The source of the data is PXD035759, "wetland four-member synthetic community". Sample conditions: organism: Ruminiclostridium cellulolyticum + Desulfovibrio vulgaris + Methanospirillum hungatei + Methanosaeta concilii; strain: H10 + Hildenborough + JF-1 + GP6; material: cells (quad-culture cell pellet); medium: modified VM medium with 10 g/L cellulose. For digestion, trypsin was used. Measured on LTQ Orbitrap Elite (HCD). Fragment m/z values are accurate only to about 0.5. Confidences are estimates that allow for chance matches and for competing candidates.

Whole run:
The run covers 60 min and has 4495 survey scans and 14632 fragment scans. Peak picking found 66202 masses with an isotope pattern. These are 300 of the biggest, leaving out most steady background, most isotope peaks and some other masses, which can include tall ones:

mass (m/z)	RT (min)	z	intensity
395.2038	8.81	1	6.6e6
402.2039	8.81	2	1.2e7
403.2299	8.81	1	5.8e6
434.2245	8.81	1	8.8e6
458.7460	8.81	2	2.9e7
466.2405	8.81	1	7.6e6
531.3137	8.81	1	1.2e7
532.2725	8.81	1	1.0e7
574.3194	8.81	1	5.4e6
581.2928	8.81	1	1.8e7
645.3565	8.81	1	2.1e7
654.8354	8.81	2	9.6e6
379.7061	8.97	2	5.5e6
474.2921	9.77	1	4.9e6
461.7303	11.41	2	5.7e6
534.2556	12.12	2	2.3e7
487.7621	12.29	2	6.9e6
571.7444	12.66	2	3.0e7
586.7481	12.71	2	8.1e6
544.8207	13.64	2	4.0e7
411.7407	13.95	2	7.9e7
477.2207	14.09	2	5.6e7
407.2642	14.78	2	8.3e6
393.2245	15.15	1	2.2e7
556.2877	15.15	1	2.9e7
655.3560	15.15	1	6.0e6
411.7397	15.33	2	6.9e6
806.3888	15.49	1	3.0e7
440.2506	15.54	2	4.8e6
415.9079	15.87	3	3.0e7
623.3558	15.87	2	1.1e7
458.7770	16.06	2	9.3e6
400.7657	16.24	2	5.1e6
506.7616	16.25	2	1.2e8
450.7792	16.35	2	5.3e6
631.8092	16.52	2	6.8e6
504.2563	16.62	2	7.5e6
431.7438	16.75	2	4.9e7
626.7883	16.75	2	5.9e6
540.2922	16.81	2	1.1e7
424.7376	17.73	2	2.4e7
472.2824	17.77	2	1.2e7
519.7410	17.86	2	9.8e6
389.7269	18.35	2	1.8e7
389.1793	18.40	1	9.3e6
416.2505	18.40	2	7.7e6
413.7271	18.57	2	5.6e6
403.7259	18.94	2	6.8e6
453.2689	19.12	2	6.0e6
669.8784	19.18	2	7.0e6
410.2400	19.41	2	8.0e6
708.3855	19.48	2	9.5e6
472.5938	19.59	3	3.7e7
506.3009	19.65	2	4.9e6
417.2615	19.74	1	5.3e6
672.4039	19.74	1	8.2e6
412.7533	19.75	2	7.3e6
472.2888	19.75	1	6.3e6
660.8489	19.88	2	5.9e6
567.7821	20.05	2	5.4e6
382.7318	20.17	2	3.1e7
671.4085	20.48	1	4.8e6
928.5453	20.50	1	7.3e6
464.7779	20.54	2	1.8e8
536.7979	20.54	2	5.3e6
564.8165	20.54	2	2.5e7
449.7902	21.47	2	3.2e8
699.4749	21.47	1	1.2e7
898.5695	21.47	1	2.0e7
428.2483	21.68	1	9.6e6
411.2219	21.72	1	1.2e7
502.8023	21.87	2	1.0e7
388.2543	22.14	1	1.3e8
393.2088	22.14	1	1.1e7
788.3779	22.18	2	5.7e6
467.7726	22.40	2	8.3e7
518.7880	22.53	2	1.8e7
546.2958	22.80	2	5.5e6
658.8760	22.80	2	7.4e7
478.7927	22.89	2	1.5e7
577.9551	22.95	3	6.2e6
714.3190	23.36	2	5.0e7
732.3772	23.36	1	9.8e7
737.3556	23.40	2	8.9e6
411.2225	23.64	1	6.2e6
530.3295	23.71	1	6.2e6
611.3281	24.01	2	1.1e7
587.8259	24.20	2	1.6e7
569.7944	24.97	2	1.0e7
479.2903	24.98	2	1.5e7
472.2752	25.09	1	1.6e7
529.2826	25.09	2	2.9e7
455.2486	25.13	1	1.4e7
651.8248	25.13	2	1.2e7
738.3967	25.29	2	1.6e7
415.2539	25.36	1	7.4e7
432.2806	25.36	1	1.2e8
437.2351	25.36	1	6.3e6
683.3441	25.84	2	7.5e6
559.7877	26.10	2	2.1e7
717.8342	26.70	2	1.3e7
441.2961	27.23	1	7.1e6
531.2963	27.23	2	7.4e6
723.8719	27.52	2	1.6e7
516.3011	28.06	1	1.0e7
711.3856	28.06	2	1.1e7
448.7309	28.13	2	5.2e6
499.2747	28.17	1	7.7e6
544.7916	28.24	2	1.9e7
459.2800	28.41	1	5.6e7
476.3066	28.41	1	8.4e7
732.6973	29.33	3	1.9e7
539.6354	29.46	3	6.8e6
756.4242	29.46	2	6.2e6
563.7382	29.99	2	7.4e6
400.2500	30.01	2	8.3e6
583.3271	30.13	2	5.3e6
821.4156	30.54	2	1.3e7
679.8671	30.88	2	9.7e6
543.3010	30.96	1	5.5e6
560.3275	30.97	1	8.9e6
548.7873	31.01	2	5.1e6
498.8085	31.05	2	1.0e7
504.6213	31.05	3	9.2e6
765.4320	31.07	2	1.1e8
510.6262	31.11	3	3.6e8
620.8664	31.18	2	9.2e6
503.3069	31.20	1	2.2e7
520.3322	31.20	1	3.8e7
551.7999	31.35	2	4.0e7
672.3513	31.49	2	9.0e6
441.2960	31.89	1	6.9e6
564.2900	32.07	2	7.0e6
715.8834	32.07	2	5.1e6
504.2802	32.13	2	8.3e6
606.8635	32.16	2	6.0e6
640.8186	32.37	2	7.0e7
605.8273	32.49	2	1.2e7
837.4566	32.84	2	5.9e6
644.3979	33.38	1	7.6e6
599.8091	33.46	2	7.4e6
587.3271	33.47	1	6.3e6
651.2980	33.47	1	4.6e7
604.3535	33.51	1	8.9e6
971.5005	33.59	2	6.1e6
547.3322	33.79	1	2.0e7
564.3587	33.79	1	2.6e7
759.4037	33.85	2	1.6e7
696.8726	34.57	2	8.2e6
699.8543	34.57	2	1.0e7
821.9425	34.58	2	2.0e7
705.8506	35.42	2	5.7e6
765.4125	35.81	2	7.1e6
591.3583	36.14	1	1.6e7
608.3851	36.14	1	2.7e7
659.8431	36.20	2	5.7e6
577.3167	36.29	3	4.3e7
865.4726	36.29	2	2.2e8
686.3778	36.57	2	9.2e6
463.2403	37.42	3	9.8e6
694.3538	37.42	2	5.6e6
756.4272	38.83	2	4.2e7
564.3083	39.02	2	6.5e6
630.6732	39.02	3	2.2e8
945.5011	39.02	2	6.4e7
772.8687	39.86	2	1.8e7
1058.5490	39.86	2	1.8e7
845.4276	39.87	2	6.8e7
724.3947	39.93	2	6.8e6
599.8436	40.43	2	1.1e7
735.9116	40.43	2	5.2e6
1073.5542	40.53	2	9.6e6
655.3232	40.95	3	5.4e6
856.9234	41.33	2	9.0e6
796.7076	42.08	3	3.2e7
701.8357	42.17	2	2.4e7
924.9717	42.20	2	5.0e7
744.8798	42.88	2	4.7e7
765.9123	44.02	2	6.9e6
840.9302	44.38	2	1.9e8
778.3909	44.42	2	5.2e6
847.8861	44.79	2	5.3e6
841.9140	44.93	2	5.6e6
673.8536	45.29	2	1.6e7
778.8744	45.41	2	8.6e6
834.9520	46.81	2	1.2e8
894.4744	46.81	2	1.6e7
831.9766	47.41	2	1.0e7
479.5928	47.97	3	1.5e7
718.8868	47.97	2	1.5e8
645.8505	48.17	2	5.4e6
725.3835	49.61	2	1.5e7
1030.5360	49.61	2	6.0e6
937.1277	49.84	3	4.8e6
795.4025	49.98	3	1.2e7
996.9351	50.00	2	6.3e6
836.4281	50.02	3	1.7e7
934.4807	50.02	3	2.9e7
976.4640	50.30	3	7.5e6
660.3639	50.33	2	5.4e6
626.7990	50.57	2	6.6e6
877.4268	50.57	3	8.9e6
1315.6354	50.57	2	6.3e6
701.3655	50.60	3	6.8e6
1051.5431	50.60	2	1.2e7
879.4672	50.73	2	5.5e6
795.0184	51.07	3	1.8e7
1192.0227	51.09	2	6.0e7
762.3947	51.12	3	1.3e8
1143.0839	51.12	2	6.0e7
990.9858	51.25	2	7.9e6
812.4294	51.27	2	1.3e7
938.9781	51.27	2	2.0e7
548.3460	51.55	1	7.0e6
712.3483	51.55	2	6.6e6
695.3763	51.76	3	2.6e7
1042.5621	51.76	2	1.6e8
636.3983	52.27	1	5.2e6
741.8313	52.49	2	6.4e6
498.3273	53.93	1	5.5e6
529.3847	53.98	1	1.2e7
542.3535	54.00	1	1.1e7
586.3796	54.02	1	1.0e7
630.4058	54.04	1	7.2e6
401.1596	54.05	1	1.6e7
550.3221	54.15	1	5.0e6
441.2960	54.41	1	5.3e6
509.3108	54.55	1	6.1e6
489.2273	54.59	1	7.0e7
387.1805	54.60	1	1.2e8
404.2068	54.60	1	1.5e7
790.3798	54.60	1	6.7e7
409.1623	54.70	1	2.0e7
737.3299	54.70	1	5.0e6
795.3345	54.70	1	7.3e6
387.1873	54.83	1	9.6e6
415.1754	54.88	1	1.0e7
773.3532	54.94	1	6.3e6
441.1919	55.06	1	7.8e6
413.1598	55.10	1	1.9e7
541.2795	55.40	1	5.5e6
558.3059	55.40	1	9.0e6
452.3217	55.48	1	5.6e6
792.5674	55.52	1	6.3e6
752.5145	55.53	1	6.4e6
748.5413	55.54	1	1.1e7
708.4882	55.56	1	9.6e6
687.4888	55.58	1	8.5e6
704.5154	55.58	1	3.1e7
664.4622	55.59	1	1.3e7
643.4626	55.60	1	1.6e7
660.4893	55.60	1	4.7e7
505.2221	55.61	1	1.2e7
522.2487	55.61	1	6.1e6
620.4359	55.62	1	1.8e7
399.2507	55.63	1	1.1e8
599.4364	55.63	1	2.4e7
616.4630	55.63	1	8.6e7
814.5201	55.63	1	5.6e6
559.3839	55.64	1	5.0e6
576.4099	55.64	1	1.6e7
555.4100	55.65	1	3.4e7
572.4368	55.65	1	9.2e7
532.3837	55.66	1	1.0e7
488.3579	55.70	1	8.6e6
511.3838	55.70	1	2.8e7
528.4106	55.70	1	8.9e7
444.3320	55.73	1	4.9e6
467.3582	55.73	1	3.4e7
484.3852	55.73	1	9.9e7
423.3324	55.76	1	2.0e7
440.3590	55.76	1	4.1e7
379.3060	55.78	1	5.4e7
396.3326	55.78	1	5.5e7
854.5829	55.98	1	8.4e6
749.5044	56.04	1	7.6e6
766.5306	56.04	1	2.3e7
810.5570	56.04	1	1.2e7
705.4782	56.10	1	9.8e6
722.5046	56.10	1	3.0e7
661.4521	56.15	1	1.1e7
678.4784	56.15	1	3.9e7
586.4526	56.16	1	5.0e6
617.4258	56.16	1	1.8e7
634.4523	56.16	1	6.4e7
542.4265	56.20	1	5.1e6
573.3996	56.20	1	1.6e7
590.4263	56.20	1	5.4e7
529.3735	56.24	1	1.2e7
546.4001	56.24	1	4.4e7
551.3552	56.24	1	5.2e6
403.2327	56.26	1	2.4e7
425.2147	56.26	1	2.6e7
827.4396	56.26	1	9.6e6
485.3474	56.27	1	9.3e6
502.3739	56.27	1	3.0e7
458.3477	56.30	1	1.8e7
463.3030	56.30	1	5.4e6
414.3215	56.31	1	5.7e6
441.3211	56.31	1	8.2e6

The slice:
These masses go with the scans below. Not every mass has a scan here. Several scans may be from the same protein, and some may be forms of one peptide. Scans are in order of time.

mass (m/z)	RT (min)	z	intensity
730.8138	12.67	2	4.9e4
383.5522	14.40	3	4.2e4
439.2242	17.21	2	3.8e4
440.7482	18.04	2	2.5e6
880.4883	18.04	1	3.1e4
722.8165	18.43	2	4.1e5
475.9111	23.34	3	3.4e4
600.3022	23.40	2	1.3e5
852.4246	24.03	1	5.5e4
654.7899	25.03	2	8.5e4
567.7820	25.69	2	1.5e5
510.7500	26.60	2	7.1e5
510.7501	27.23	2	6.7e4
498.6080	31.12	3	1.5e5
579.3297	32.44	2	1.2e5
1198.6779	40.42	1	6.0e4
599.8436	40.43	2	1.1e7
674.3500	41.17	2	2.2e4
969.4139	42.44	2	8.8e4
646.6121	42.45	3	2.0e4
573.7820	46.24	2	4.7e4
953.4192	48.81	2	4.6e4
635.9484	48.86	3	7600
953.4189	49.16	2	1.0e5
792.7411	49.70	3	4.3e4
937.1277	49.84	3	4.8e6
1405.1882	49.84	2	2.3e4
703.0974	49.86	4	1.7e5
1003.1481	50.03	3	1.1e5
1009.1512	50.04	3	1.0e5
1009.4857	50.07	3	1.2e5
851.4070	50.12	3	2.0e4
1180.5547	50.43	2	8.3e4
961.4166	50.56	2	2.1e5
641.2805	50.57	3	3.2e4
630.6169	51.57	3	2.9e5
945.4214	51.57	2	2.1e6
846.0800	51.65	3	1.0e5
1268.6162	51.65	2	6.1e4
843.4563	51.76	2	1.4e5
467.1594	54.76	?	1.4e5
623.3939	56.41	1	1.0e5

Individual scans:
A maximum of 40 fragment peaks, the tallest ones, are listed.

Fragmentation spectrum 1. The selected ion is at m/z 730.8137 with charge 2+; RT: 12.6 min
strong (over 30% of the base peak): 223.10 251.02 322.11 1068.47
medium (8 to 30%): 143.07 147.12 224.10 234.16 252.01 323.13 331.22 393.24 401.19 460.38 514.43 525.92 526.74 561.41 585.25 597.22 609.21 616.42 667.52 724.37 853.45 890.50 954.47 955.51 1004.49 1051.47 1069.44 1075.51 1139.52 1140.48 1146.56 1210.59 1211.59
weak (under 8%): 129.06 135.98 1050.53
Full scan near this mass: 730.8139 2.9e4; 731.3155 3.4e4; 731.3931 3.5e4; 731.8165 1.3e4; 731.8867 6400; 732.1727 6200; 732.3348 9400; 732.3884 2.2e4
Shortlist: {"SYAANTEDEM(+15.99)VSK": "99%"}
From: A-type ATP synthase subunit F (atpF, F4BZ03, Methanothrix soehngenii)
Fragment ions: {"147.12": "y1 +K", "234.16": "y2 +S", "609.21": "y5 +EM(+15.99)V", "724.37": "y6 +D", "853.45": "y7 +E", "954.47": "y8 +T", "1068.47": "y9 +N", "1139.52": "y10 +A", "1210.59": "y11 +A", "251.02": "b2 +SY", "322.11": "b3 +A", "393.24": "b4 +A", "129.06": "y1-H2O", "1050.53": "y9-H2O", "1051.47": "y9-NH3", "525.92": "y9-H2O²⁺", "561.41": "y10-H2O²⁺", "223.10": "a2", "135.98": "imm. Y", "955.51": "y8 13C", "1069.44": "y9 13C", "1140.48": "y10 13C", "1211.59": "y11 13C"}

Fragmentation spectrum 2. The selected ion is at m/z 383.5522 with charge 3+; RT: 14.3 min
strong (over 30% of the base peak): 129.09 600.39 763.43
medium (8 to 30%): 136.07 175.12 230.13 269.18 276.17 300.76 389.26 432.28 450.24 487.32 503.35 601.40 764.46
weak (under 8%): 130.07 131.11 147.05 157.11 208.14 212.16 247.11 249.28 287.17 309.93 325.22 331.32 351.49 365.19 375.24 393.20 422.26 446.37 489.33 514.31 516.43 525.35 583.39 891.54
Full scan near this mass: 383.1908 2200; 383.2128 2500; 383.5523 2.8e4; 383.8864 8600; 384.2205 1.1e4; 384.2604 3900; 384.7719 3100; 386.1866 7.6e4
Shortlist: {"VGTKYPNITR": "99%"}
From: ATP phosphoribosyltransferase (hisG, B8I5U9)
Fragment ions: {"175.12": "y1 +R", "276.17": "y2 +T", "389.26": "y3 +I", "503.35": "y4 +N", "600.39": "y5 +P", "300.76": "y5²⁺", "763.43": "y6 +Y", "891.54": "y7 +K", "446.37": "y7²⁺", "525.35": "y9²⁺ +GT", "516.43": "y9-H2O²⁺", "129.09": "a2", "230.13": "a3", "136.07": "imm. Y", "601.40": "y5 13C", "764.46": "y6 13C"}

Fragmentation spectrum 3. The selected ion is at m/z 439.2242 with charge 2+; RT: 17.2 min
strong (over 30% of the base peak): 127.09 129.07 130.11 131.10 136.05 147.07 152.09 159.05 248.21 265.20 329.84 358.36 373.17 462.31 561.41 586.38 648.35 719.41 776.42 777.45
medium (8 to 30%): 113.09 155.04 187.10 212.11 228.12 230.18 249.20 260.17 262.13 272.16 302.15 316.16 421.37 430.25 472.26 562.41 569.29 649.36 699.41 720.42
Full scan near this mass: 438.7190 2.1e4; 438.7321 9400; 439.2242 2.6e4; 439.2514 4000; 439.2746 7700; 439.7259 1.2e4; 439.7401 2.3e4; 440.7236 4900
Shortlist: {"TGAWDVTK": "99%"}
From: Iron-containing alcohol dehydrogenase (Ccel_0894, B8I8N3)
Fragment ions: {"147.07": "y1 +K", "248.21": "y2 +T", "462.31": "y4 +DV", "648.35": "y5 +W", "719.41": "y6 +A", "776.42": "y7 +G", "230.18": "b3 +TGA", "129.07": "y1-H2O", "212.11": "b3-H2O", "131.10": "a2", "430.25": "precursor-H2O²⁺", "649.36": "y5 13C", "720.42": "y6 13C", "777.45": "y7 13C"}

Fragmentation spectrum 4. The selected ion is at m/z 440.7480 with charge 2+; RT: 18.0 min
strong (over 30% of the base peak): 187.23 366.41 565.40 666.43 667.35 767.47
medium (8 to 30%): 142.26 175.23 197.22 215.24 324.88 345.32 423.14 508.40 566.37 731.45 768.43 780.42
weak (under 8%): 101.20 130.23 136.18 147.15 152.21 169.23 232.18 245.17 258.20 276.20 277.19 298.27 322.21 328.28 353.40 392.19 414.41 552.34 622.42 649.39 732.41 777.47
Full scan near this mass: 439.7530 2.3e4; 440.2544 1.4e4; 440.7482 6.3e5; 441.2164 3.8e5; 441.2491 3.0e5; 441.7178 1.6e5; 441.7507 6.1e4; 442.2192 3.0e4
Shortlist: {"ITTGYLGR": "99%"}
From: Dihydroxy-acid dehydratase (ilvD, B8I5A9)
Fragment ions: {"175.23": "y1 +R", "232.18": "y2 +G", "345.32": "y3 +L", "508.40": "y4 +Y", "565.40": "y5 +G", "666.43": "y6 +T", "767.47": "y7 +T", "215.24": "b2 +IT", "328.28": "y3-NH3", "324.88": "y6-H2O²⁺", "197.22": "b2-H2O", "298.27": "b3-H2O", "187.23": "a2", "136.18": "imm. Y", "566.37": "y5 13C", "768.43": "y7 13C"}

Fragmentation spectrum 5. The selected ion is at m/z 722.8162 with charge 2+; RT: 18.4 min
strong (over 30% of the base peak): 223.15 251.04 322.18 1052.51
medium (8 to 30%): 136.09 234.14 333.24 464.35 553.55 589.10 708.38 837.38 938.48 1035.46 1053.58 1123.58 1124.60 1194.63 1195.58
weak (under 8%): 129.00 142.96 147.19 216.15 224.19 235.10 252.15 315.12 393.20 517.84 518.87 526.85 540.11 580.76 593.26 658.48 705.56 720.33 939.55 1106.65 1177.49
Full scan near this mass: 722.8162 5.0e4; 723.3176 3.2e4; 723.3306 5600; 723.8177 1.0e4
Compared with scan 1, the neutral mass is about 16.00 Da lighter. Shared peaks include scan 1's b2, b3, b4, y1 and y2. Shifted by that mass: that scan's y5 to 593.26, y6 to 708.38, y7 to 837.38, y8 to 938.48, y9 to 1052.51.
Shortlist: {"SYAANTEDEMVSK": "99%"}
From: A-type ATP synthase subunit F (atpF, F4BZ03, Methanothrix soehngenii)
Fragment ions: {"147.19": "y1 +K", "234.14": "y2 +S", "333.24": "y3 +V", "464.35": "y4 +M", "593.26": "y5 +E", "708.38": "y6 +D", "837.38": "y7 +E", "938.48": "y8 +T", "1052.51": "y9 +N", "526.85": "y9²⁺", "1123.58": "y10 +A", "1194.63": "y11 +A", "251.04": "b2 +SY", "322.18": "b3 +A", "393.20": "b4 +A", "216.15": "y2-H2O", "1035.46": "y9-NH3", "517.84": "y9-H2O²⁺", "1106.65": "y10-NH3", "553.55": "y10-H2O²⁺", "1177.49": "y11-NH3", "589.10": "y11-H2O²⁺", "720.33": "b7-NH3", "223.15": "a2", "136.09": "imm. Y", "939.55": "y8 13C", "1053.58": "y9 13C", "1124.60": "y10 13C", "1195.58": "y11 13C"}

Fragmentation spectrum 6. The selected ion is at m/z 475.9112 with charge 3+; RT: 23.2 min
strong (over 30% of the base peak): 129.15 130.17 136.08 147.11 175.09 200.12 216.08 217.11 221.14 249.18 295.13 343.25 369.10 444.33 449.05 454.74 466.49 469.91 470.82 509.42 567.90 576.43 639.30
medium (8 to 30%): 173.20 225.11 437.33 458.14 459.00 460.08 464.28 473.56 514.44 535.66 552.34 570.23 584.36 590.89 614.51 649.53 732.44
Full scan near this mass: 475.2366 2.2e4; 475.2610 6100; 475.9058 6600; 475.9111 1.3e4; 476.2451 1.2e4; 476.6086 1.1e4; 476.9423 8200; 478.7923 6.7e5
Shortlist: {"KYIM(+15.99)AADHAYVK": "90%"}
From: Endoglucanase A (celCCA, P17901)
Fragment ions: {"147.11": "y1 +K", "732.44": "y6", "567.90": "y10²⁺", "649.53": "y11²⁺ +Y", "552.34": "b4", "473.56": "b8²⁺", "509.42": "b9²⁺ +A", "590.89": "b10²⁺ +Y", "129.15": "y1-H2O", "469.91": "precursor-H2O³⁺", "136.08": "imm. Y"}

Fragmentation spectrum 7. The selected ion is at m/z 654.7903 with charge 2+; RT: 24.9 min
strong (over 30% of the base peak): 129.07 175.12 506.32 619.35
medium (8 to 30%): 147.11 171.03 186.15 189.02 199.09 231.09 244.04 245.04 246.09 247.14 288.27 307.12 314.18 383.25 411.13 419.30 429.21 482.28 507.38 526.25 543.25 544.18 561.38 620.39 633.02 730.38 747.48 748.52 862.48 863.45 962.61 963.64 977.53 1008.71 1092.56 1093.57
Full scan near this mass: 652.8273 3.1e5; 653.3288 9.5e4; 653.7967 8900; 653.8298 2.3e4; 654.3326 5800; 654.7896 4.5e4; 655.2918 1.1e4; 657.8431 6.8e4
Shortlist: not identified

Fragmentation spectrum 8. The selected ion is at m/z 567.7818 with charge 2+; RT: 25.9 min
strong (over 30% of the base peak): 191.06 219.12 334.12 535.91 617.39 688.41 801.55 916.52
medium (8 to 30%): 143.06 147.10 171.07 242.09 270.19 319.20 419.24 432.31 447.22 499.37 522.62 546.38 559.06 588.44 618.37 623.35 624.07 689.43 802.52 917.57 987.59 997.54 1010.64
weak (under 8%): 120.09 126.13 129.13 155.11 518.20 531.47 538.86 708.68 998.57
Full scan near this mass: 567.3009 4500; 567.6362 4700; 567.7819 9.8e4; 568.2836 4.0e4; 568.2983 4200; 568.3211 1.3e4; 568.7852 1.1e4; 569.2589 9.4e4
Shortlist: {"M(+15.99)ADIAANLSGR": "99%"}
From: Iron-containing alcohol dehydrogenase (Ccel_0894, B8I8N3)
Fragment ions: {"319.20": "y3 +SGR", "432.31": "y4 +L", "546.38": "y5 +N", "617.39": "y6 +A", "688.41": "y7 +A", "801.55": "y8 +I", "916.52": "y9 +D", "987.59": "y10 +A", "219.12": "b2 +M(+15.99)A", "334.12": "b3 +D", "447.22": "b4 +I", "518.20": "b5 +A", "120.09": "a1", "191.06": "a2", "419.24": "a4", "559.06": "precursor-H2O²⁺", "618.37": "y6 13C", "689.43": "y7 13C", "802.52": "y8 13C", "917.57": "y9 13C"}

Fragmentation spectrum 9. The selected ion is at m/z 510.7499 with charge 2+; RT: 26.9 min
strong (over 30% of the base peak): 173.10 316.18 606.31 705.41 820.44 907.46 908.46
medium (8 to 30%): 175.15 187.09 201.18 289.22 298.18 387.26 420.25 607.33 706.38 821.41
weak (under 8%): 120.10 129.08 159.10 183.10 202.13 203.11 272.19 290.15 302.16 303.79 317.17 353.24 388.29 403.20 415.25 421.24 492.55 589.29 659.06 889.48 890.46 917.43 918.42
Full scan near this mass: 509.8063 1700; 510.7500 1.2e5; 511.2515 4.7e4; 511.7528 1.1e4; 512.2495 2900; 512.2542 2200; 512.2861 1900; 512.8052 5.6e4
Shortlist: {"ISDVWMNR": "99%"}
From: Endoglucanase A (celCCA, P17901)
Fragment ions: {"175.15": "y1 +R", "289.22": "y2 +N", "420.25": "y3 +M", "606.31": "y4 +W", "303.79": "y4²⁺", "705.41": "y5 +V", "353.24": "y5²⁺", "820.44": "y6 +D", "907.46": "y7 +S", "201.18": "b2 +IS", "316.18": "b3 +D", "415.25": "b4 +V", "272.19": "y2-NH3", "403.20": "y3-NH3", "589.29": "y4-NH3", "889.48": "y7-H2O", "183.10": "b2-H2O", "298.18": "b3-H2O", "173.10": "a2", "387.26": "a4", "159.10": "imm. W", "421.24": "y3 13C", "607.33": "y4 13C", "706.38": "y5 13C", "821.41": "y6 13C", "908.46": "y7 13C"}

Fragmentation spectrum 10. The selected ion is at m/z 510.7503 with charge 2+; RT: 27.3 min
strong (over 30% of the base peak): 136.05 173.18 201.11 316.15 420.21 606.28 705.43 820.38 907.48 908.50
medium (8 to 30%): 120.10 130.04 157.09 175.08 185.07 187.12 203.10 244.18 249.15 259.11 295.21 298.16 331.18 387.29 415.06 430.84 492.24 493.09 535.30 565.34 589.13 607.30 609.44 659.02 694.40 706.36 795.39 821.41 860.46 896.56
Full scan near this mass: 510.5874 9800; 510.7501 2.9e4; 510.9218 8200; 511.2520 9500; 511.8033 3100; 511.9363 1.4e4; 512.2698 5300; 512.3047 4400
The same precursor as scan 9 and at about the same time. Shared peaks include scan 9's b2, b3, y1, y3, y4, y5, y6 and y7.
Shortlist: {"ISDVWMNR": "99%"}
From: Endoglucanase A (celCCA, P17901)
Fragment ions: {"175.08": "y1 +R", "420.21": "y3 +MN", "606.28": "y4 +W", "705.43": "y5 +V", "820.38": "y6 +D", "907.48": "y7 +S", "201.11": "b2 +IS", "316.15": "b3 +D", "157.09": "y1-H2O", "298.16": "b3-H2O", "173.18": "a2", "607.30": "y4 13C", "706.36": "y5 13C", "821.41": "y6 13C", "908.50": "y7 13C"}

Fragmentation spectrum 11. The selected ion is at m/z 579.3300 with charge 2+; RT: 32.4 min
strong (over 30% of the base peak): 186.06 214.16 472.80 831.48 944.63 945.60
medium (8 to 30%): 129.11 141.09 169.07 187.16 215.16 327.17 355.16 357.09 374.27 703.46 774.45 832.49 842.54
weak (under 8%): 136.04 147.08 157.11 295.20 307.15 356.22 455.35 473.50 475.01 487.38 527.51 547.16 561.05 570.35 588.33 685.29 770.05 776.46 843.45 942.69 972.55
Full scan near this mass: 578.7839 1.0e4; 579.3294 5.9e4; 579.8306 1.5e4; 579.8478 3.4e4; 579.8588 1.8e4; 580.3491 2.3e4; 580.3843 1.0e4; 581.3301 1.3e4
Shortlist: {"NVLGADTIGGLK": "99%"}
From: ABC transporter related (Ccel_2608, B8I6U4)
Fragment ions: {"147.08": "y1 +K", "374.27": "y4 +GGL", "487.38": "y5 +I", "588.33": "y6 +T", "703.46": "y7 +D", "774.45": "y8 +A", "831.48": "y9 +G", "944.63": "y10 +L", "472.80": "y10²⁺", "214.16": "b2 +NV", "327.17": "b3 +L", "455.35": "b5 +GA", "129.11": "y1-H2O", "186.06": "a2", "832.49": "y9 13C", "945.60": "y10 13C"}

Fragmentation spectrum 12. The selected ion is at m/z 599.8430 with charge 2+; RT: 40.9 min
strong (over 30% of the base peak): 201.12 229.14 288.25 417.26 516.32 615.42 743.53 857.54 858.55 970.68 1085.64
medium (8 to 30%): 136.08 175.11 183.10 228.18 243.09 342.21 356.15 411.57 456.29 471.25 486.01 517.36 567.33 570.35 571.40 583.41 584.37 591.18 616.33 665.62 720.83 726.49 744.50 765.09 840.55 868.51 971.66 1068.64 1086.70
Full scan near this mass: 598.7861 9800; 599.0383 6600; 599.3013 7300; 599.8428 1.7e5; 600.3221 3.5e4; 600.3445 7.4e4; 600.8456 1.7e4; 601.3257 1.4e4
Shortlist: {"IDINQVVEIR": "99%"}
From: Iron-containing alcohol dehydrogenase (Ccel_0894, B8I8N3)
Fragment ions: {"175.11": "y1 +R", "288.25": "y2 +I", "417.26": "y3 +E", "516.32": "y4 +V", "615.42": "y5 +V", "743.53": "y6 +Q", "857.54": "y7 +N", "970.68": "y8 +I", "486.01": "y8²⁺", "1085.64": "y9 +D", "229.14": "b2 +ID", "342.21": "b3 +I", "456.29": "b4 +N", "584.37": "b5 +Q", "726.49": "y6-NH3", "840.55": "y7-NH3", "1068.64": "y9-NH3", "567.33": "b5-NH3", "201.12": "a2", "591.18": "precursor-H2O²⁺", "517.36": "y4 13C", "616.33": "y5 13C", "744.50": "y6 13C", "858.55": "y7 13C", "971.66": "y8 13C", "1086.70": "y9 13C"}

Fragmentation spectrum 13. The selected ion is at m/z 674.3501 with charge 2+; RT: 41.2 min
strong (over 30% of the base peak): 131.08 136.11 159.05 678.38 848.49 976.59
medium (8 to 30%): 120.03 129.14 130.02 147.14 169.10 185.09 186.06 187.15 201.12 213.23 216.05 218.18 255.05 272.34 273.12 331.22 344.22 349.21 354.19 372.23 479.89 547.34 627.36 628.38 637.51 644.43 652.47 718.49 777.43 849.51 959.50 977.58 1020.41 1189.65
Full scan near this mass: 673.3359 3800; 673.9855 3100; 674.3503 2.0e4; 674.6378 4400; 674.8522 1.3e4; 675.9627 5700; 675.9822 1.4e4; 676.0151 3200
Shortlist: {"SAGGVQAVMSELAK": "99%"}
From: Dihydroxy-acid dehydratase (ilvD, B8I5A9)
Fragment ions: {"147.14": "y1 +K", "218.18": "y2 +A", "331.22": "y3 +L", "547.34": "y5 +SE", "678.38": "y6 +M", "777.43": "y7 +V", "848.49": "y8 +A", "976.59": "y9 +Q", "1189.65": "y12 +GGV", "159.05": "b2 +SA", "216.05": "b3 +G", "273.12": "b4 +G", "372.23": "b5 +V", "129.14": "y1-H2O", "201.12": "y2-NH3", "959.50": "y9-NH3", "479.89": "y9-H2O²⁺", "255.05": "b4-H2O", "354.19": "b5-H2O", "131.08": "a2", "344.22": "a5", "849.51": "y8 13C", "977.58": "y9 13C"}

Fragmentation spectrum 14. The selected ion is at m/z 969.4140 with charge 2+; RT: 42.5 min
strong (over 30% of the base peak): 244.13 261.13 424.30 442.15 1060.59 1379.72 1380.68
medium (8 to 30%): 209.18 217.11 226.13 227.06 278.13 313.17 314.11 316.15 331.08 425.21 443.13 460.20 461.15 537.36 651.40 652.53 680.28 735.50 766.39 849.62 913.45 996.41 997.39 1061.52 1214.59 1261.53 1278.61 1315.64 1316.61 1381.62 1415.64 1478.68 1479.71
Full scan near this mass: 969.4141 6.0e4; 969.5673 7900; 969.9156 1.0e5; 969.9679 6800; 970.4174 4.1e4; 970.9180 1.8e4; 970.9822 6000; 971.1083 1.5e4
Shortlist: {"DQSEVTW(+31.99)FM(+15.99)DNIYNK": "90%"}
From: Endoglucanase A (celCCA, P17901)
Fragment ions: {"261.13": "y2 +NK", "424.30": "y3 +Y", "537.36": "y4 +I", "651.40": "y5 +N", "766.39": "y6 +D", "913.45": "y7 +M(+15.99)", "1060.59": "y8 +F", "1278.61": "y9 +W(+31.99)", "1379.72": "y10 +T", "1478.68": "y11 +V", "244.13": "b2 +DQ", "331.08": "b3 +S", "460.20": "b4 +E", "1261.53": "y9-NH3", "226.13": "b2-H2O", "227.06": "b2-NH3", "313.17": "b3-H2O", "442.15": "b4-H2O", "1061.52": "y8 13C", "1380.68": "y10 13C", "1479.71": "y11 13C"}

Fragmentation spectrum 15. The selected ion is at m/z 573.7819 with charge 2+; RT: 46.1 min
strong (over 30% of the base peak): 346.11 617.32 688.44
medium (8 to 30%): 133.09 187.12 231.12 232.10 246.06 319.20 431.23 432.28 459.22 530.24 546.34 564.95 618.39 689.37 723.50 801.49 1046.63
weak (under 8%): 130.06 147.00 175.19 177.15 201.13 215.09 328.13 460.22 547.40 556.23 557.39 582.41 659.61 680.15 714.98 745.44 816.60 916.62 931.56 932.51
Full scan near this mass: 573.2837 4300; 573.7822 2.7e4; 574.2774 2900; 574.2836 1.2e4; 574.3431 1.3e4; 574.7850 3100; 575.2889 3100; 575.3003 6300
Compared with scan 8, this peptide measures about 12.00 Da heavier. The peaks in common include that scan's y3, y4, y5, y6, y7, y8 and y9. Moved by the same mass: that scan's b2 to 231.12, b3 to 346.11, b4 to 459.22, b5 to 530.24.
Shortlist: {"(+27.99)-MADIAANLSGR": "85%"}
From: Iron-containing alcohol dehydrogenase (Ccel_0894, B8I8N3)
Fragment ions: {"175.19": "y1 +R", "319.20": "y3 +SG", "432.28": "y4 +L", "546.34": "y5 +N", "617.32": "y6 +A", "688.44": "y7 +A", "801.49": "y8 +I", "916.62": "y9 +D", "231.12": "b2 +(+27.99)-MA", "346.11": "b3 +D", "459.22": "b4 +I", "530.24": "b5 +A", "215.09": "y2-NH3", "328.13": "b3-H2O", "431.23": "a4", "564.95": "precursor-H2O²⁺", "460.22": "b4 13C", "547.40": "y5 13C", "618.39": "y6 13C", "689.37": "y7 13C"}

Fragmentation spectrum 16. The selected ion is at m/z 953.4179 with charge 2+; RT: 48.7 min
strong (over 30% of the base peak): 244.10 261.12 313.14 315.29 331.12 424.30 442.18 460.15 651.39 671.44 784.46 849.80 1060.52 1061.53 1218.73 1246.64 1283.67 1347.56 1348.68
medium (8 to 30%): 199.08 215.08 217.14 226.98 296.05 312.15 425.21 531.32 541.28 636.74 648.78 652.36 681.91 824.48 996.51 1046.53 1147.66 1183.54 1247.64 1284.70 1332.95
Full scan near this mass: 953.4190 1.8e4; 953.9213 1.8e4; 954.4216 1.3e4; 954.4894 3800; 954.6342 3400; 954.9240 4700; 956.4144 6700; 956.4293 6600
Against scan 14, the neutral mass is about 31.99 Da lighter. Recurring here: scan 14's b2, b3, b4, y2, y3, y5 and y8. Moved by the same mass: scan 14's y9 to 1246.64, y10 to 1347.56.
Shortlist: {"DQSEVTWFM(+15.99)DNIYNK": "99%"}
From: Endoglucanase A (celCCA, P17901)
Fragment ions: {"261.12": "y2 +NK", "424.30": "y3 +Y", "651.39": "y5 +NI", "1060.52": "y8 +FM(+15.99)D", "1246.64": "y9 +W", "1347.56": "y10 +T", "244.10": "b2 +DQ", "331.12": "b3 +S", "460.15": "b4 +E", "226.98": "b2-NH3", "313.14": "b3-H2O", "442.18": "b4-H2O", "541.28": "b5-H2O", "425.21": "y3 13C", "1247.64": "y9 13C", "1348.68": "y10 13C"}

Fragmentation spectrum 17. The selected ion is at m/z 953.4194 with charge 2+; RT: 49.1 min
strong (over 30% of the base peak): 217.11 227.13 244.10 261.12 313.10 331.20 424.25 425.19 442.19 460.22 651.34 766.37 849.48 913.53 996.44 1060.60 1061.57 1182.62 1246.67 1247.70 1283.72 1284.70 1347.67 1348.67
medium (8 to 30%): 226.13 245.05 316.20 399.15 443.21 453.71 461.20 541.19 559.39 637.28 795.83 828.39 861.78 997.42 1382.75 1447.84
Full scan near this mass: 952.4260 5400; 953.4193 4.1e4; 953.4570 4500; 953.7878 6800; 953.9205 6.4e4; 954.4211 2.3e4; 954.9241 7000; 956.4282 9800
Same precursor as scan 16 and at about the same time. The peaks in common include that scan's b3, b4, y2, y3, y5, y8, y9 and y10.
Shortlist: {"DQSEVTWFM(+15.99)DNIYNK": "99%"}
From: Endoglucanase A (celCCA, P17901)
Fragment ions: {"261.12": "y2 +NK", "424.25": "y3 +Y", "651.34": "y5 +NI", "766.37": "y6 +D", "913.53": "y7 +M(+15.99)", "1060.60": "y8 +F", "1246.67": "y9 +W", "1347.67": "y10 +T", "244.10": "b2 +DQ", "331.20": "b3 +S", "460.22": "b4 +E", "559.39": "b5 +V", "226.13": "b2-H2O", "227.13": "b2-NH3", "313.10": "b3-H2O", "442.19": "b4-H2O", "541.19": "b5-H2O", "828.39": "b7-H2O", "461.20": "b4 13C", "1061.57": "y8 13C", "1247.70": "y9 13C"}

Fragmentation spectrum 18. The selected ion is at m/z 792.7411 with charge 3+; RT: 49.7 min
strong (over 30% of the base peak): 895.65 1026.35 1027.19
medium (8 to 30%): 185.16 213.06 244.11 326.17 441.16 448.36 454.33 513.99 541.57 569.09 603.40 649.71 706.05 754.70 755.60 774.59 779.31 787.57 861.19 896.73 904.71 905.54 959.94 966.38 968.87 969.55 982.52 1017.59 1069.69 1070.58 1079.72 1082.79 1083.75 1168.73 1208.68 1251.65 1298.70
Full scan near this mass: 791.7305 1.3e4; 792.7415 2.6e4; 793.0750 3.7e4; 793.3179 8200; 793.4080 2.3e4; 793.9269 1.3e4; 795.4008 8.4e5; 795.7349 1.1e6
Shortlist: {"DPIDQSYFLEVSSPGLDRPLK": "99%"}
From: Ribosome maturation factor RimP (rimP, B8I6E3)
Fragment ions: {"895.65": "y8", "448.36": "y8²⁺", "982.52": "y9 +S", "1069.69": "y10 +S", "1168.73": "y11 +V", "649.71": "y12²⁺ +E", "706.05": "y13²⁺ +L", "861.19": "y15²⁺ +YF", "904.71": "y16²⁺ +S", "968.87": "y17²⁺ +Q", "1026.35": "y18²⁺ +D", "1082.79": "y19²⁺ +I", "754.70": "y20³⁺ +P", "213.06": "b2 +DP", "326.17": "b3 +I", "441.16": "b4 +D", "966.38": "b8", "1079.72": "b9 +L", "1208.68": "b10 +E", "185.16": "a2", "1070.58": "y10 13C"}

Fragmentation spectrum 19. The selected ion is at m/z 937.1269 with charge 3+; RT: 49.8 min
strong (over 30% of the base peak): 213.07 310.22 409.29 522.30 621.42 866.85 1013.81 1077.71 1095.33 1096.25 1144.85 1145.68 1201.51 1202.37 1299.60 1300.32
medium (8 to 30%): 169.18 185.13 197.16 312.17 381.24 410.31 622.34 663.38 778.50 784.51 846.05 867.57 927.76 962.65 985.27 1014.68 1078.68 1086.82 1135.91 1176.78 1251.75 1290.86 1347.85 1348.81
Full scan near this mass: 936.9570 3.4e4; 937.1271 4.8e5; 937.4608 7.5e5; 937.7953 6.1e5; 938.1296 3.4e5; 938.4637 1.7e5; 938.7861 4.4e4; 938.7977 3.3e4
Shortlist: {"PDPVIVYGDYNNDGNVDALDFAGLKK": "99%"}
From: Endoglucanase A (celCCA, P17901)
Fragment ions: {"663.38": "y6", "778.50": "y7 +D", "962.65": "y9 +AL", "1077.71": "y10 +D", "1176.78": "y11 +V", "1290.86": "y12 +N", "846.05": "y16²⁺", "927.76": "y17²⁺ +Y", "985.27": "y18²⁺ +D", "1013.81": "y19²⁺ +G", "1095.33": "y20²⁺ +Y", "1144.85": "y21²⁺ +V", "1201.51": "y22²⁺ +I", "1299.60": "y24²⁺ +PV", "213.07": "b2 +PD", "310.22": "b3 +P", "409.29": "b4 +V", "522.30": "b5 +I", "621.42": "b6 +V", "784.51": "b7 +Y", "185.13": "a2", "381.24": "a4", "866.85": "b16²⁺ or y24³⁺", "1347.85": "y13 or y25-H2O²⁺", "410.31": "b4 13C", "622.34": "b6 13C", "1078.68": "y10 13C"}

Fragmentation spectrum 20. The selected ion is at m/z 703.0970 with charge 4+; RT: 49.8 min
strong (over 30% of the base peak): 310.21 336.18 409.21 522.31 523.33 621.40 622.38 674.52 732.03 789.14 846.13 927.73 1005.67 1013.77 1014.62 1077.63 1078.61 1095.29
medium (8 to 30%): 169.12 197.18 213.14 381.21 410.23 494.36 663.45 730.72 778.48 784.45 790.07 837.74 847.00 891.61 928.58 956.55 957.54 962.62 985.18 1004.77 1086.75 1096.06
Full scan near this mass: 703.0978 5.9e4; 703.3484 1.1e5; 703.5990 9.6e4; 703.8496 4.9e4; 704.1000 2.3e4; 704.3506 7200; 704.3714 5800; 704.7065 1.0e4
Same neutral mass as scan 19, at another charge and at about the same time. Shared peaks include scan 19's y7, y9, y10, y16²⁺, y17²⁺, y18²⁺, y19²⁺ and y20²⁺.
Shortlist: {"PDPVIVYGDYNNDGNVDALDFAGLKK": "99%"}
From: Endoglucanase A (celCCA, P17901)
Fragment ions: {"663.45": "y6", "778.48": "y7 +D", "891.61": "y8 +L", "962.62": "y9 +A", "1077.63": "y10 +D", "674.52": "y13²⁺ +GNV", "789.14": "y15²⁺ +ND", "846.13": "y16²⁺ +N", "927.73": "y17²⁺ +Y", "985.18": "y18²⁺ +D", "1013.77": "y19²⁺ +G", "1095.29": "y20²⁺ +Y", "730.72": "y20³⁺", "213.14": "b2 +PD", "310.21": "b3 +P", "409.21": "b4 +V", "522.31": "b5 +I", "621.40": "b6 +V", "784.45": "b7 +Y", "956.55": "b9 +GD", "381.21": "a4", "494.36": "a5", "732.03": "y14²⁺ or b13²⁺", "410.23": "b4 13C", "523.33": "b5 13C", "622.38": "b6 13C", "957.54": "b9 13C"}

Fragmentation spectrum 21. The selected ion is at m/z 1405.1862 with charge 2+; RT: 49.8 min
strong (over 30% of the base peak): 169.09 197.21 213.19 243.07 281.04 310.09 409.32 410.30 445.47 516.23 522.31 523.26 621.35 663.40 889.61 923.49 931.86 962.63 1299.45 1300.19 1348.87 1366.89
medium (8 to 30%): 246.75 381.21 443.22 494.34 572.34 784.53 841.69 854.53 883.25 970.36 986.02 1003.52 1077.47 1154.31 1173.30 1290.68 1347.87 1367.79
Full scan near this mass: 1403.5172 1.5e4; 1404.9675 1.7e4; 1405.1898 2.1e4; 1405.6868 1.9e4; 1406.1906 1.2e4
The same neutral mass as scan 19, in a different charge state and at about the same time. Recurring here: scan 19's b5, b6, b7, y6, y9, y10, y12 and y24²⁺.
Shortlist: {"PDPVIVYGDYNNDGNVDALDFAGLKK": "99%"}
From: Endoglucanase A (celCCA, P17901)
Fragment ions: {"445.47": "y4", "516.23": "y5 +A", "663.40": "y6 +F", "962.63": "y9 +ALD", "1077.47": "y10 +D", "1290.68": "y12 +NV", "1299.45": "y24²⁺", "213.19": "b2 +PD", "310.09": "b3 +P", "409.32": "b4 +V", "522.31": "b5 +I", "621.35": "b6 +V", "784.53": "b7 +Y", "841.69": "b8 +G", "381.21": "a4", "494.34": "a5", "1347.87": "y13 or b12", "410.30": "b4 13C"}

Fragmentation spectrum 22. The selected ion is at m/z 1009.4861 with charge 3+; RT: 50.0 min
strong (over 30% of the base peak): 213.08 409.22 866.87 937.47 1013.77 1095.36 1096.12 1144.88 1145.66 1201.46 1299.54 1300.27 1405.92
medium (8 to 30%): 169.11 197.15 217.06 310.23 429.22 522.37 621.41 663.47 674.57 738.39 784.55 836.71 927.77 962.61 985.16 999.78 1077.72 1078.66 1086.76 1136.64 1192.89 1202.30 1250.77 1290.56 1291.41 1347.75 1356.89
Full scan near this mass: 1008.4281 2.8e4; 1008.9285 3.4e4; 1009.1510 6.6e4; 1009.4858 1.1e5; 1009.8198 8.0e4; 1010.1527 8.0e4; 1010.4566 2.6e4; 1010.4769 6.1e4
Shortlist: {"TDPDPVIVYGDYNNDGNVDALDFAGLKK via the M+1 peak": "90%", "TDPDPVIVYGDYN(+0.98)NDGNVDALDFAGLKK": "5%"}
Either deamidation, or the instrument picked a heavier isotope.
From: Endoglucanase A (celCCA, P17901)
Fragment ions for the first candidate: {"663.47": "y6", "962.61": "y9 +ALD", "1077.72": "y10 +D", "1347.75": "y13 +GNV", "674.57": "y13²⁺", "927.77": "y17²⁺", "985.16": "y18²⁺ +D", "1013.77": "y19²⁺ +G", "1095.36": "y20²⁺ +Y", "1144.88": "y21²⁺ +V", "1201.46": "y22²⁺ +I", "1250.77": "y23²⁺ +V", "1299.54": "y24²⁺ +P", "866.87": "y24³⁺", "1356.89": "y25²⁺ +D", "937.47": "y26³⁺ +P", "217.06": "b2 +TD", "429.22": "b4 +PD", "738.39": "b7 +PVI", "1291.41": "b24²⁺"}

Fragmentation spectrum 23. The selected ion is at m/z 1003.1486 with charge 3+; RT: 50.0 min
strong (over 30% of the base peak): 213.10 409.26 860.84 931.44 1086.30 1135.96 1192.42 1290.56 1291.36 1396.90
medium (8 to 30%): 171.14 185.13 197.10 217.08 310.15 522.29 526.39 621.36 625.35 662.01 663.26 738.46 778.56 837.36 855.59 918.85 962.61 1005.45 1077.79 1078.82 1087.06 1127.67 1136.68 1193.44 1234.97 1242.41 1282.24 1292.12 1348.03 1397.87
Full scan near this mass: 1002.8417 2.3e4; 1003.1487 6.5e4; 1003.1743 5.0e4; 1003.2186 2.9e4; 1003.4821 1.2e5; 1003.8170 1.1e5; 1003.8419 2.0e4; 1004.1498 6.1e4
Shortlist: {"TDPDPVIVYGDYNND(-18.01)GNVDALDFAGLKK": "20%", "TDPDPVIVYGD(-18.01)YNNDGNVDALDFAGLKK": "15%"}
The site of the modification is ambiguous.
From: Endoglucanase A (celCCA, P17901), if the peptide is right
Fragment ions for the first candidate: {"663.26": "y6", "778.56": "y7 +D", "962.61": "y9 +AL", "918.85": "y17²⁺", "1086.30": "y20²⁺ +YGD", "1135.96": "y21²⁺ +V", "1192.42": "y22²⁺ +I", "860.84": "y24³⁺ +PV", "931.44": "y26³⁺ +PD", "217.08": "b2 +TD", "526.39": "b5 +PDP", "625.35": "b6 +V", "738.46": "b7 +I", "1282.24": "b24²⁺", "837.36": "b8 or y16²⁺", "1290.56": "y12 or y24²⁺", "1348.03": "y25²⁺ or y13"}

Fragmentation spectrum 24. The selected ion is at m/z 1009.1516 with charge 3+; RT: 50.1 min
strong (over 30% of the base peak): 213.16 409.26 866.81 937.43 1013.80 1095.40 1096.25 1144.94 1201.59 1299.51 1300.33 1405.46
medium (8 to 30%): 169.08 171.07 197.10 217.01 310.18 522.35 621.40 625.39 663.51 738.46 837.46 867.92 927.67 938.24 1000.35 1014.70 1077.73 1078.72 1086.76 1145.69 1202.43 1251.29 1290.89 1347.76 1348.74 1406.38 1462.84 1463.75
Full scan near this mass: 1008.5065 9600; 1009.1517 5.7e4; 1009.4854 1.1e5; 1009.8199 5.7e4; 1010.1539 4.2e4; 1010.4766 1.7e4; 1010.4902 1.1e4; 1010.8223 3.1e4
Relative to scan 20, the neutral mass is about 216.07 Da heavier. Shared peaks include scan 20's y6, y10, y17²⁺, y19²⁺ and y20²⁺. Shifted by that mass: that scan's b4 to 625.39 (b6 here), b5 to 738.46 (b7 here), b6 to 837.46 (b8 here), b7 to 1000.35 (b9 here).
Shortlist: {"TDPDPVIVYGDYNNDGNVDALDFAGLKK": "90%"}
From: Endoglucanase A (celCCA, P17901)
Fragment ions: {"663.51": "y6", "1077.73": "y10", "1347.76": "y13 +GNV", "927.67": "y17²⁺", "1013.80": "y19²⁺ +GD", "1095.40": "y20²⁺ +Y", "1144.94": "y21²⁺ +V", "1299.51": "y24²⁺ +PVI", "866.81": "y24³⁺", "1405.46": "y26²⁺ +PD", "937.43": "y26³⁺", "217.01": "b2 +TD", "625.39": "b6", "738.46": "b7 +I", "837.46": "b8 +V", "1000.35": "b9 +Y", "1462.84": "y14 or y27²⁺", "1078.72": "y10 13C", "1348.74": "y13 13C"}

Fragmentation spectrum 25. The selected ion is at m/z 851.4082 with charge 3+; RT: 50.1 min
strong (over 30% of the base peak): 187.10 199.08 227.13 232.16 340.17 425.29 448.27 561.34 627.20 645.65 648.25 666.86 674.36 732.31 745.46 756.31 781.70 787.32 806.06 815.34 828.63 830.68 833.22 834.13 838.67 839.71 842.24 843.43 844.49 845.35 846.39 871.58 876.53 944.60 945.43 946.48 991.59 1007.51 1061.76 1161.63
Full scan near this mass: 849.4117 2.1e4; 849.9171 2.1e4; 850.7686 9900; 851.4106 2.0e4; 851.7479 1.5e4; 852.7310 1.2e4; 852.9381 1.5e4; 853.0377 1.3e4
Shortlist: {"EM(+15.99)LSPTSAIAGM(+15.99)GLDSDVALITDGR": "90%"}
From: Dihydroxy-acid dehydratase (ilvD, B8I5A9)
Fragment ions: {"232.16": "y2 +GR", "448.27": "y4 +TD", "561.34": "y5 +I", "674.36": "y6 +L", "745.46": "y7 +A", "844.49": "y8 +V", "1161.63": "y11 +DSD", "946.48": "b9", "815.34": "b8-H2O"}

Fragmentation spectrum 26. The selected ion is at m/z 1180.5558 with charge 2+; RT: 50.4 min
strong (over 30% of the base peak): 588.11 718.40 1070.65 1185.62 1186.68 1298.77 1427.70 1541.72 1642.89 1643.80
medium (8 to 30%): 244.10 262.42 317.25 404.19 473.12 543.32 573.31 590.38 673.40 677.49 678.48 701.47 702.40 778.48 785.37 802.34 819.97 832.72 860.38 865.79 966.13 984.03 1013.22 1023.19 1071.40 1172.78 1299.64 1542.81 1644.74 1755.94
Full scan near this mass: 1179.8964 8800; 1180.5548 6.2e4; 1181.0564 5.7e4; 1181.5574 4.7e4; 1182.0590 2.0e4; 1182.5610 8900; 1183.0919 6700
Shortlist: {"AFNGTNITNELDYETSWSGIK": "99%"}
From: Endoglucanase A (celCCA, P17901)
Fragment ions: {"317.25": "y3 +GIK", "404.19": "y4 +S", "590.38": "y5 +W", "677.49": "y6 +S", "778.48": "y7 +T", "1070.65": "y9 +YE", "1185.62": "y10 +D", "1298.77": "y11 +L", "1427.70": "y12 +E", "1541.72": "y13 +N", "1642.89": "y14 +T", "1755.94": "y15 +I", "718.40": "b7", "573.31": "y5-NH3", "473.12": "b5-H2O", "588.11": "b6-NH3", "701.47": "b7-NH3", "802.34": "b8-NH3", "1299.64": "y11 13C", "1542.81": "y13 13C"}

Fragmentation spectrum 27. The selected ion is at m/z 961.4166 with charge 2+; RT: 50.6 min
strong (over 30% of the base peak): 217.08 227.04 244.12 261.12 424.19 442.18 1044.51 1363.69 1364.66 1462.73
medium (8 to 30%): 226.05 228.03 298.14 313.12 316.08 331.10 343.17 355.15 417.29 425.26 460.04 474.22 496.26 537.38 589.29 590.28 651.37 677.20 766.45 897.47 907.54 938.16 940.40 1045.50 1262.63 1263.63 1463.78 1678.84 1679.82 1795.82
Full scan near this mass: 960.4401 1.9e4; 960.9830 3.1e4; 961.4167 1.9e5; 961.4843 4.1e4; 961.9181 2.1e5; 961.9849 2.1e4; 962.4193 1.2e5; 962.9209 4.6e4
Against scan 14, this peptide measures about 15.99 Da lighter. Shared peaks include that scan's b2, b3, b4, y2, y3, y4, y5 and y6. Shifted by that mass: that scan's y7 to 897.47, y8 to 1044.51, y9 to 1262.63, y10 to 1363.69, y11 to 1462.73.
Shortlist: {"DQSEVTW(+31.99)FMDNIYNK": "90%"}
From: Endoglucanase A (celCCA, P17901)
Fragment ions: {"261.12": "y2 +NK", "424.19": "y3 +Y", "537.38": "y4 +I", "651.37": "y5 +N", "766.45": "y6 +D", "897.47": "y7 +M", "1044.51": "y8 +F", "1262.63": "y9 +W(+31.99)", "1363.69": "y10 +T", "1462.73": "y11 +V", "1678.84": "y13 +SE", "244.12": "b2 +DQ", "331.10": "b3 +S", "460.04": "b4 +E", "226.05": "b2-H2O", "227.04": "b2-NH3", "313.12": "b3-H2O", "442.18": "b4-H2O", "425.26": "y3 13C", "1045.50": "y8 13C", "1263.63": "y9 13C", "1364.66": "y10 13C", "1463.78": "y11 13C", "1679.82": "y13 13C"}

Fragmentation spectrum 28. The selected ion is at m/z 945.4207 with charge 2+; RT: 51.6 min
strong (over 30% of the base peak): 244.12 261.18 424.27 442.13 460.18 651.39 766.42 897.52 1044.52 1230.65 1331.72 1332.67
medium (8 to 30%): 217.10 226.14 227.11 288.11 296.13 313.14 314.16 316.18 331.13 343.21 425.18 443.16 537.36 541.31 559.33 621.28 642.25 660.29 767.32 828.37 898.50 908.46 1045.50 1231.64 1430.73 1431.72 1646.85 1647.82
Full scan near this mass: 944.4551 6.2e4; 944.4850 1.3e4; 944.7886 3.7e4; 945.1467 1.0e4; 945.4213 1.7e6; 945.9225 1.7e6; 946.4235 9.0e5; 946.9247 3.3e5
Compared with scan 16, this peptide measures about 15.99 Da lighter. The peaks in common include scan 16's b2, b3, b4, y2, y3 and y5. Shifted by that mass: that scan's y8 to 1044.52, y9 to 1230.65, y10 to 1331.72.
Shortlist: {"DQSEVTWFMDNIYNK": "99%"}
From: Endoglucanase A (celCCA, P17901)
Fragment ions: {"261.18": "y2 +NK", "424.27": "y3 +Y", "537.36": "y4 +I", "651.39": "y5 +N", "766.42": "y6 +D", "897.52": "y7 +M", "1044.52": "y8 +F", "1230.65": "y9 +W", "1331.72": "y10 +T", "1430.73": "y11 +V", "1646.85": "y13 +SE", "244.12": "b2 +DQ", "331.13": "b3 +S", "460.18": "b4 +E", "559.33": "b5 +V", "660.29": "b6 +T", "226.14": "b2-H2O", "227.11": "b2-NH3", "313.14": "b3-H2O", "442.13": "b4-H2O", "541.31": "b5-H2O", "642.25": "b6-H2O", "828.37": "b7-H2O", "767.32": "y6 13C", "898.50": "y7 13C", "1045.50": "y8 13C", "1231.64": "y9 13C", "1332.67": "y10 13C", "1431.72": "y11 13C", "1647.82": "y13 13C"}

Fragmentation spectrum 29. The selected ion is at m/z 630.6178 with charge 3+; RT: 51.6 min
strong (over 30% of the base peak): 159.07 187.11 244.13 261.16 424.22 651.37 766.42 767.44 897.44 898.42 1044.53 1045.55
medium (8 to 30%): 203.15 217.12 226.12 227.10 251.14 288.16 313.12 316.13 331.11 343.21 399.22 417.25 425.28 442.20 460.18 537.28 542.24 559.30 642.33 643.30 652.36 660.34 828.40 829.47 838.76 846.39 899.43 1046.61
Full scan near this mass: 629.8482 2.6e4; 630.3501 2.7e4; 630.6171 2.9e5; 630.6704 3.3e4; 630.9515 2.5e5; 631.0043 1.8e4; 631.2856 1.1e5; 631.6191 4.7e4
Same neutral mass as scan 28, in a different charge state and at about the same time. The peaks in common include scan 28's b6, y2, y3, y4, y5, y6, y7 and y8.
Shortlist: {"DQSEVTWFMDNIYNK": "99%"}
From: Endoglucanase A (celCCA, P17901)
Fragment ions: {"261.16": "y2 +NK", "424.22": "y3 +Y", "537.28": "y4 +I", "651.37": "y5 +N", "766.42": "y6 +D", "897.44": "y7 +M", "1044.53": "y8 +F", "244.13": "b2 +DQ", "331.11": "b3 +S", "460.18": "b4 +E", "559.30": "b5 +V", "660.34": "b6 +T", "846.39": "b7 +W", "226.12": "b2-H2O", "313.12": "b3-H2O", "442.20": "b4-H2O", "542.24": "b5-NH3", "642.33": "b6-H2O", "828.40": "b7-H2O", "159.07": "imm. W", "425.28": "y3 13C", "652.36": "y5 13C", "767.44": "y6 13C", "898.42": "y7 13C"}

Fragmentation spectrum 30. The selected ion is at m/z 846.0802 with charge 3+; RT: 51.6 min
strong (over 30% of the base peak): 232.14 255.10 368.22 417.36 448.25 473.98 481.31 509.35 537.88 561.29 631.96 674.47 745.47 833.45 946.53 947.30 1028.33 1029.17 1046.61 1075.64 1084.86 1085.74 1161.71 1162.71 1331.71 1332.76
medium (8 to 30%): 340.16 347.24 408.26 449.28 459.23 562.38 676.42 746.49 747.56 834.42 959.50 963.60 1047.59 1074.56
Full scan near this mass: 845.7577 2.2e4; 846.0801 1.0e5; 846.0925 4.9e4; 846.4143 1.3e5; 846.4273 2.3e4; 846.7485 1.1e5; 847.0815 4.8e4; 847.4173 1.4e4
Compared with scan 25, this peptide measures about 15.98 Da lighter. The peaks in common include scan 25's b9, y2, y4, y5, y6, y7 and y11.
Shortlist: {"EM(+15.99)LSPTSAIAGMGLDSDVALITDGR": "98%"}
From: Dihydroxy-acid dehydratase (ilvD, B8I5A9)
Fragment ions: {"232.14": "y2 +GR", "347.24": "y3 +D", "448.25": "y4 +T", "561.29": "y5 +I", "674.47": "y6 +L", "745.47": "y7 +A", "959.50": "y9 +DV", "1046.61": "y10 +S", "1161.71": "y11 +D", "1331.71": "y13 +GL", "833.45": "b8", "946.53": "b9 +I", "1074.56": "b11 +AG", "631.96": "b13²⁺ +MG", "459.23": "b4-H2O", "562.38": "y5 13C", "746.49": "y7 13C", "834.42": "b8 13C", "1047.59": "y10 13C", "1162.71": "y11 13C", "1332.76": "y13 13C"}

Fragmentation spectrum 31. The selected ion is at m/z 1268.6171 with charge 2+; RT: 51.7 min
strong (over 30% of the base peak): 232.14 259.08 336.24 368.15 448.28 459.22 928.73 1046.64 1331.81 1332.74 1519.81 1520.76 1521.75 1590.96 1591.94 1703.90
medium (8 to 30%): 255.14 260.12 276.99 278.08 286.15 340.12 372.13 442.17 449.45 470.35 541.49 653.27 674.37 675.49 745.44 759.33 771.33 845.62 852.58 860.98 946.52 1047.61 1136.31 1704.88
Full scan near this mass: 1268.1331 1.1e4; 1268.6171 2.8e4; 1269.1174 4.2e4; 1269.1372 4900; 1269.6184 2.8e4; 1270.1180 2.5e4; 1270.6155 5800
The same neutral mass as scan 30, at another charge and at about the same time. Recurring here: scan 30's b9, y2, y4, y6, y7, y10 and y13.
Shortlist: {"EM(+15.99)LSPTSAIAGMGLDSDVALITDGR": "90%"}
From: Dihydroxy-acid dehydratase (ilvD, B8I5A9)
Fragment ions: {"232.14": "y2 +GR", "448.28": "y4 +TD", "674.37": "y6 +LI", "745.44": "y7 +A", "1046.64": "y10 +SDV", "1331.81": "y13 +GLD", "1519.81": "y15 +GM", "1590.96": "y16 +A", "1703.90": "y17 +I", "852.58": "y17²⁺", "276.99": "b2 +EM(+15.99)", "946.52": "b9", "259.08": "b2-H2O", "372.13": "b3-H2O", "459.22": "b4-H2O", "1047.61": "y10 13C", "1332.74": "y13 13C", "1520.76": "y15 13C", "1704.88": "y17 13C"}

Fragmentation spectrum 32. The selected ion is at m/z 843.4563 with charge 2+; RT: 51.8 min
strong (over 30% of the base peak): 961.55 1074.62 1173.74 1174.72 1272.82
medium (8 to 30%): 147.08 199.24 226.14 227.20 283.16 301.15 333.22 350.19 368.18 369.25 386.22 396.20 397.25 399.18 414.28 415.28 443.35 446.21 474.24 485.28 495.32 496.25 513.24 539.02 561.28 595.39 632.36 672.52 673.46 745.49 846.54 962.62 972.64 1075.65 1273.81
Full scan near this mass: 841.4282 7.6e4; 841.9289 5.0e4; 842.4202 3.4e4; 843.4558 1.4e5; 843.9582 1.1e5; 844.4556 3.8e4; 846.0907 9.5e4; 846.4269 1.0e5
Shortlist: {"ENGLVVLDTIADISAR": "99%"}
From: ATP phosphoribosyltransferase (hisG, B8I5U9)
Fragment ions: {"333.22": "y3 +SAR", "446.21": "y4 +I", "561.28": "y5 +D", "632.36": "y6 +A", "745.49": "y7 +I", "846.54": "y8 +T", "961.55": "y9 +D", "1074.62": "y10 +L", "1173.74": "y11 +V", "1272.82": "y12 +V", "301.15": "b3 +ENG", "414.28": "b4 +L", "513.24": "b5 +V", "226.14": "b2-H2O", "283.16": "b3-H2O", "396.20": "b4-H2O", "495.32": "b5-H2O", "595.39": "b6-NH3", "386.22": "a4", "485.28": "a5", "962.62": "y9 13C", "1075.65": "y10 13C", "1174.72": "y11 13C", "1273.81": "y12 13C"}

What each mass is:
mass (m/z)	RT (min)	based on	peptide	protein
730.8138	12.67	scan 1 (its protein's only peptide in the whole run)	SYAANTEDEM(+15.99)VSK	atpF (rests on one peptide)
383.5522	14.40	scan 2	VGTKYPNITR	hisG
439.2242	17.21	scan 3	TGAWDVTK	Iron-containing alcohol dehydrogenase (B8I8N3)
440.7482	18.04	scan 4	ITTGYLGR	ilvD
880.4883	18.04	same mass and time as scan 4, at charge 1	ITTGYLGR	ilvD
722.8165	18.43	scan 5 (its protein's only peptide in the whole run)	SYAANTEDEMVSK	atpF (rests on one peptide)
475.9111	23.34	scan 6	KYIM(+15.99)AADHAYVK	celCCA
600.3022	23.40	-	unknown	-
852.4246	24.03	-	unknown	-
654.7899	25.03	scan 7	unknown	-
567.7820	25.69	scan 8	M(+15.99)ADIAANLSGR	Iron-containing alcohol dehydrogenase (B8I8N3)
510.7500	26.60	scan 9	ISDVWMNR	celCCA
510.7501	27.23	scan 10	ISDVWMNR	celCCA
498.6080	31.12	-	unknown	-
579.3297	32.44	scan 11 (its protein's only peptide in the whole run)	NVLGADTIGGLK	ABC transporter related (B8I6U4) (rests on one peptide)
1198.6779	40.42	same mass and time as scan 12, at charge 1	IDINQVVEIR	Iron-containing alcohol dehydrogenase (B8I8N3)
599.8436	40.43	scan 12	IDINQVVEIR	Iron-containing alcohol dehydrogenase (B8I8N3)
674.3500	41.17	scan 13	SAGGVQAVMSELAK	ilvD
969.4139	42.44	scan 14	DQSEVTW(+31.99)FM(+15.99)DNIYNK	celCCA
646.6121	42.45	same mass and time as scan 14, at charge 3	DQSEVTW(+31.99)FM(+15.99)DNIYNK	celCCA
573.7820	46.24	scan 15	(+27.99)-MADIAANLSGR	Iron-containing alcohol dehydrogenase (B8I8N3)
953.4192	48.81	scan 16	DQSEVTWFM(+15.99)DNIYNK	celCCA
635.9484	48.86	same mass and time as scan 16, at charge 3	DQSEVTWFM(+15.99)DNIYNK	celCCA
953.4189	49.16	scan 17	DQSEVTWFM(+15.99)DNIYNK	celCCA
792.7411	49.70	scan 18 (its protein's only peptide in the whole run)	DPIDQSYFLEVSSPGLDRPLK	rimP (rests on one peptide)
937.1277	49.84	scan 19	PDPVIVYGDYNNDGNVDALDFAGLKK	celCCA
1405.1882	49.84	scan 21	PDPVIVYGDYNNDGNVDALDFAGLKK	celCCA
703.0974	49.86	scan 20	PDPVIVYGDYNNDGNVDALDFAGLKK	celCCA
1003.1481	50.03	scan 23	TDPDPVIVYGDYNND(-18.01)GNVDALDFAGLKK (only a guess)	celCCA, if the peptide is right
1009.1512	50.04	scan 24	TDPDPVIVYGDYNNDGNVDALDFAGLKK	celCCA
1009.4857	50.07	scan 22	TDPDPVIVYGDYNNDGNVDALDFAGLKK via the M+1 peak	celCCA
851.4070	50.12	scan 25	EM(+15.99)LSPTSAIAGM(+15.99)GLDSDVALITDGR	ilvD
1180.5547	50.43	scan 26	AFNGTNITNELDYETSWSGIK	celCCA
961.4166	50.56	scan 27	DQSEVTW(+31.99)FMDNIYNK	celCCA
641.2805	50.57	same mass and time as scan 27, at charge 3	DQSEVTW(+31.99)FMDNIYNK	celCCA
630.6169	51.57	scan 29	DQSEVTWFMDNIYNK	celCCA
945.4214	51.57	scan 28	DQSEVTWFMDNIYNK	celCCA
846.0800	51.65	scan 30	EM(+15.99)LSPTSAIAGMGLDSDVALITDGR	ilvD
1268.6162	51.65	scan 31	EM(+15.99)LSPTSAIAGMGLDSDVALITDGR	ilvD
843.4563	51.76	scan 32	ENGLVVLDTIADISAR	hisG
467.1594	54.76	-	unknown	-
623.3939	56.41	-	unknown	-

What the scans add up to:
- Scans 2 and 32: 2 peptides of ATP phosphoribosyltransferase (hisG, B8I5U9). These scans cover residues 116-125 and 169-184 of its 214 residues.
- Scans 3, 8, 12 and 15: 3 peptides of Iron-containing alcohol dehydrogenase (Ccel_0894, B8I8N3). These scans cover residues 6-15, 30-40 and 57-64 of its 399 residues.
- Scans 4, 13, 25, 30 and 31: 3 peptides of Dihydroxy-acid dehydratase (ilvD, B8I5A9). These scans cover residues 316-329, 442-466 and 530-537 of its 552 residues.
- Scans 6, 9, 10, 14, 16, 17, 19, 20, 21, 22, 24, 26, 27, 28 and 29: 6 peptides of Endoglucanase A (celCCA, P17901). These scans cover residues 66-86, 120-127, 306-320 and 405-443 of its 475 residues. Scan 23 may belong here too.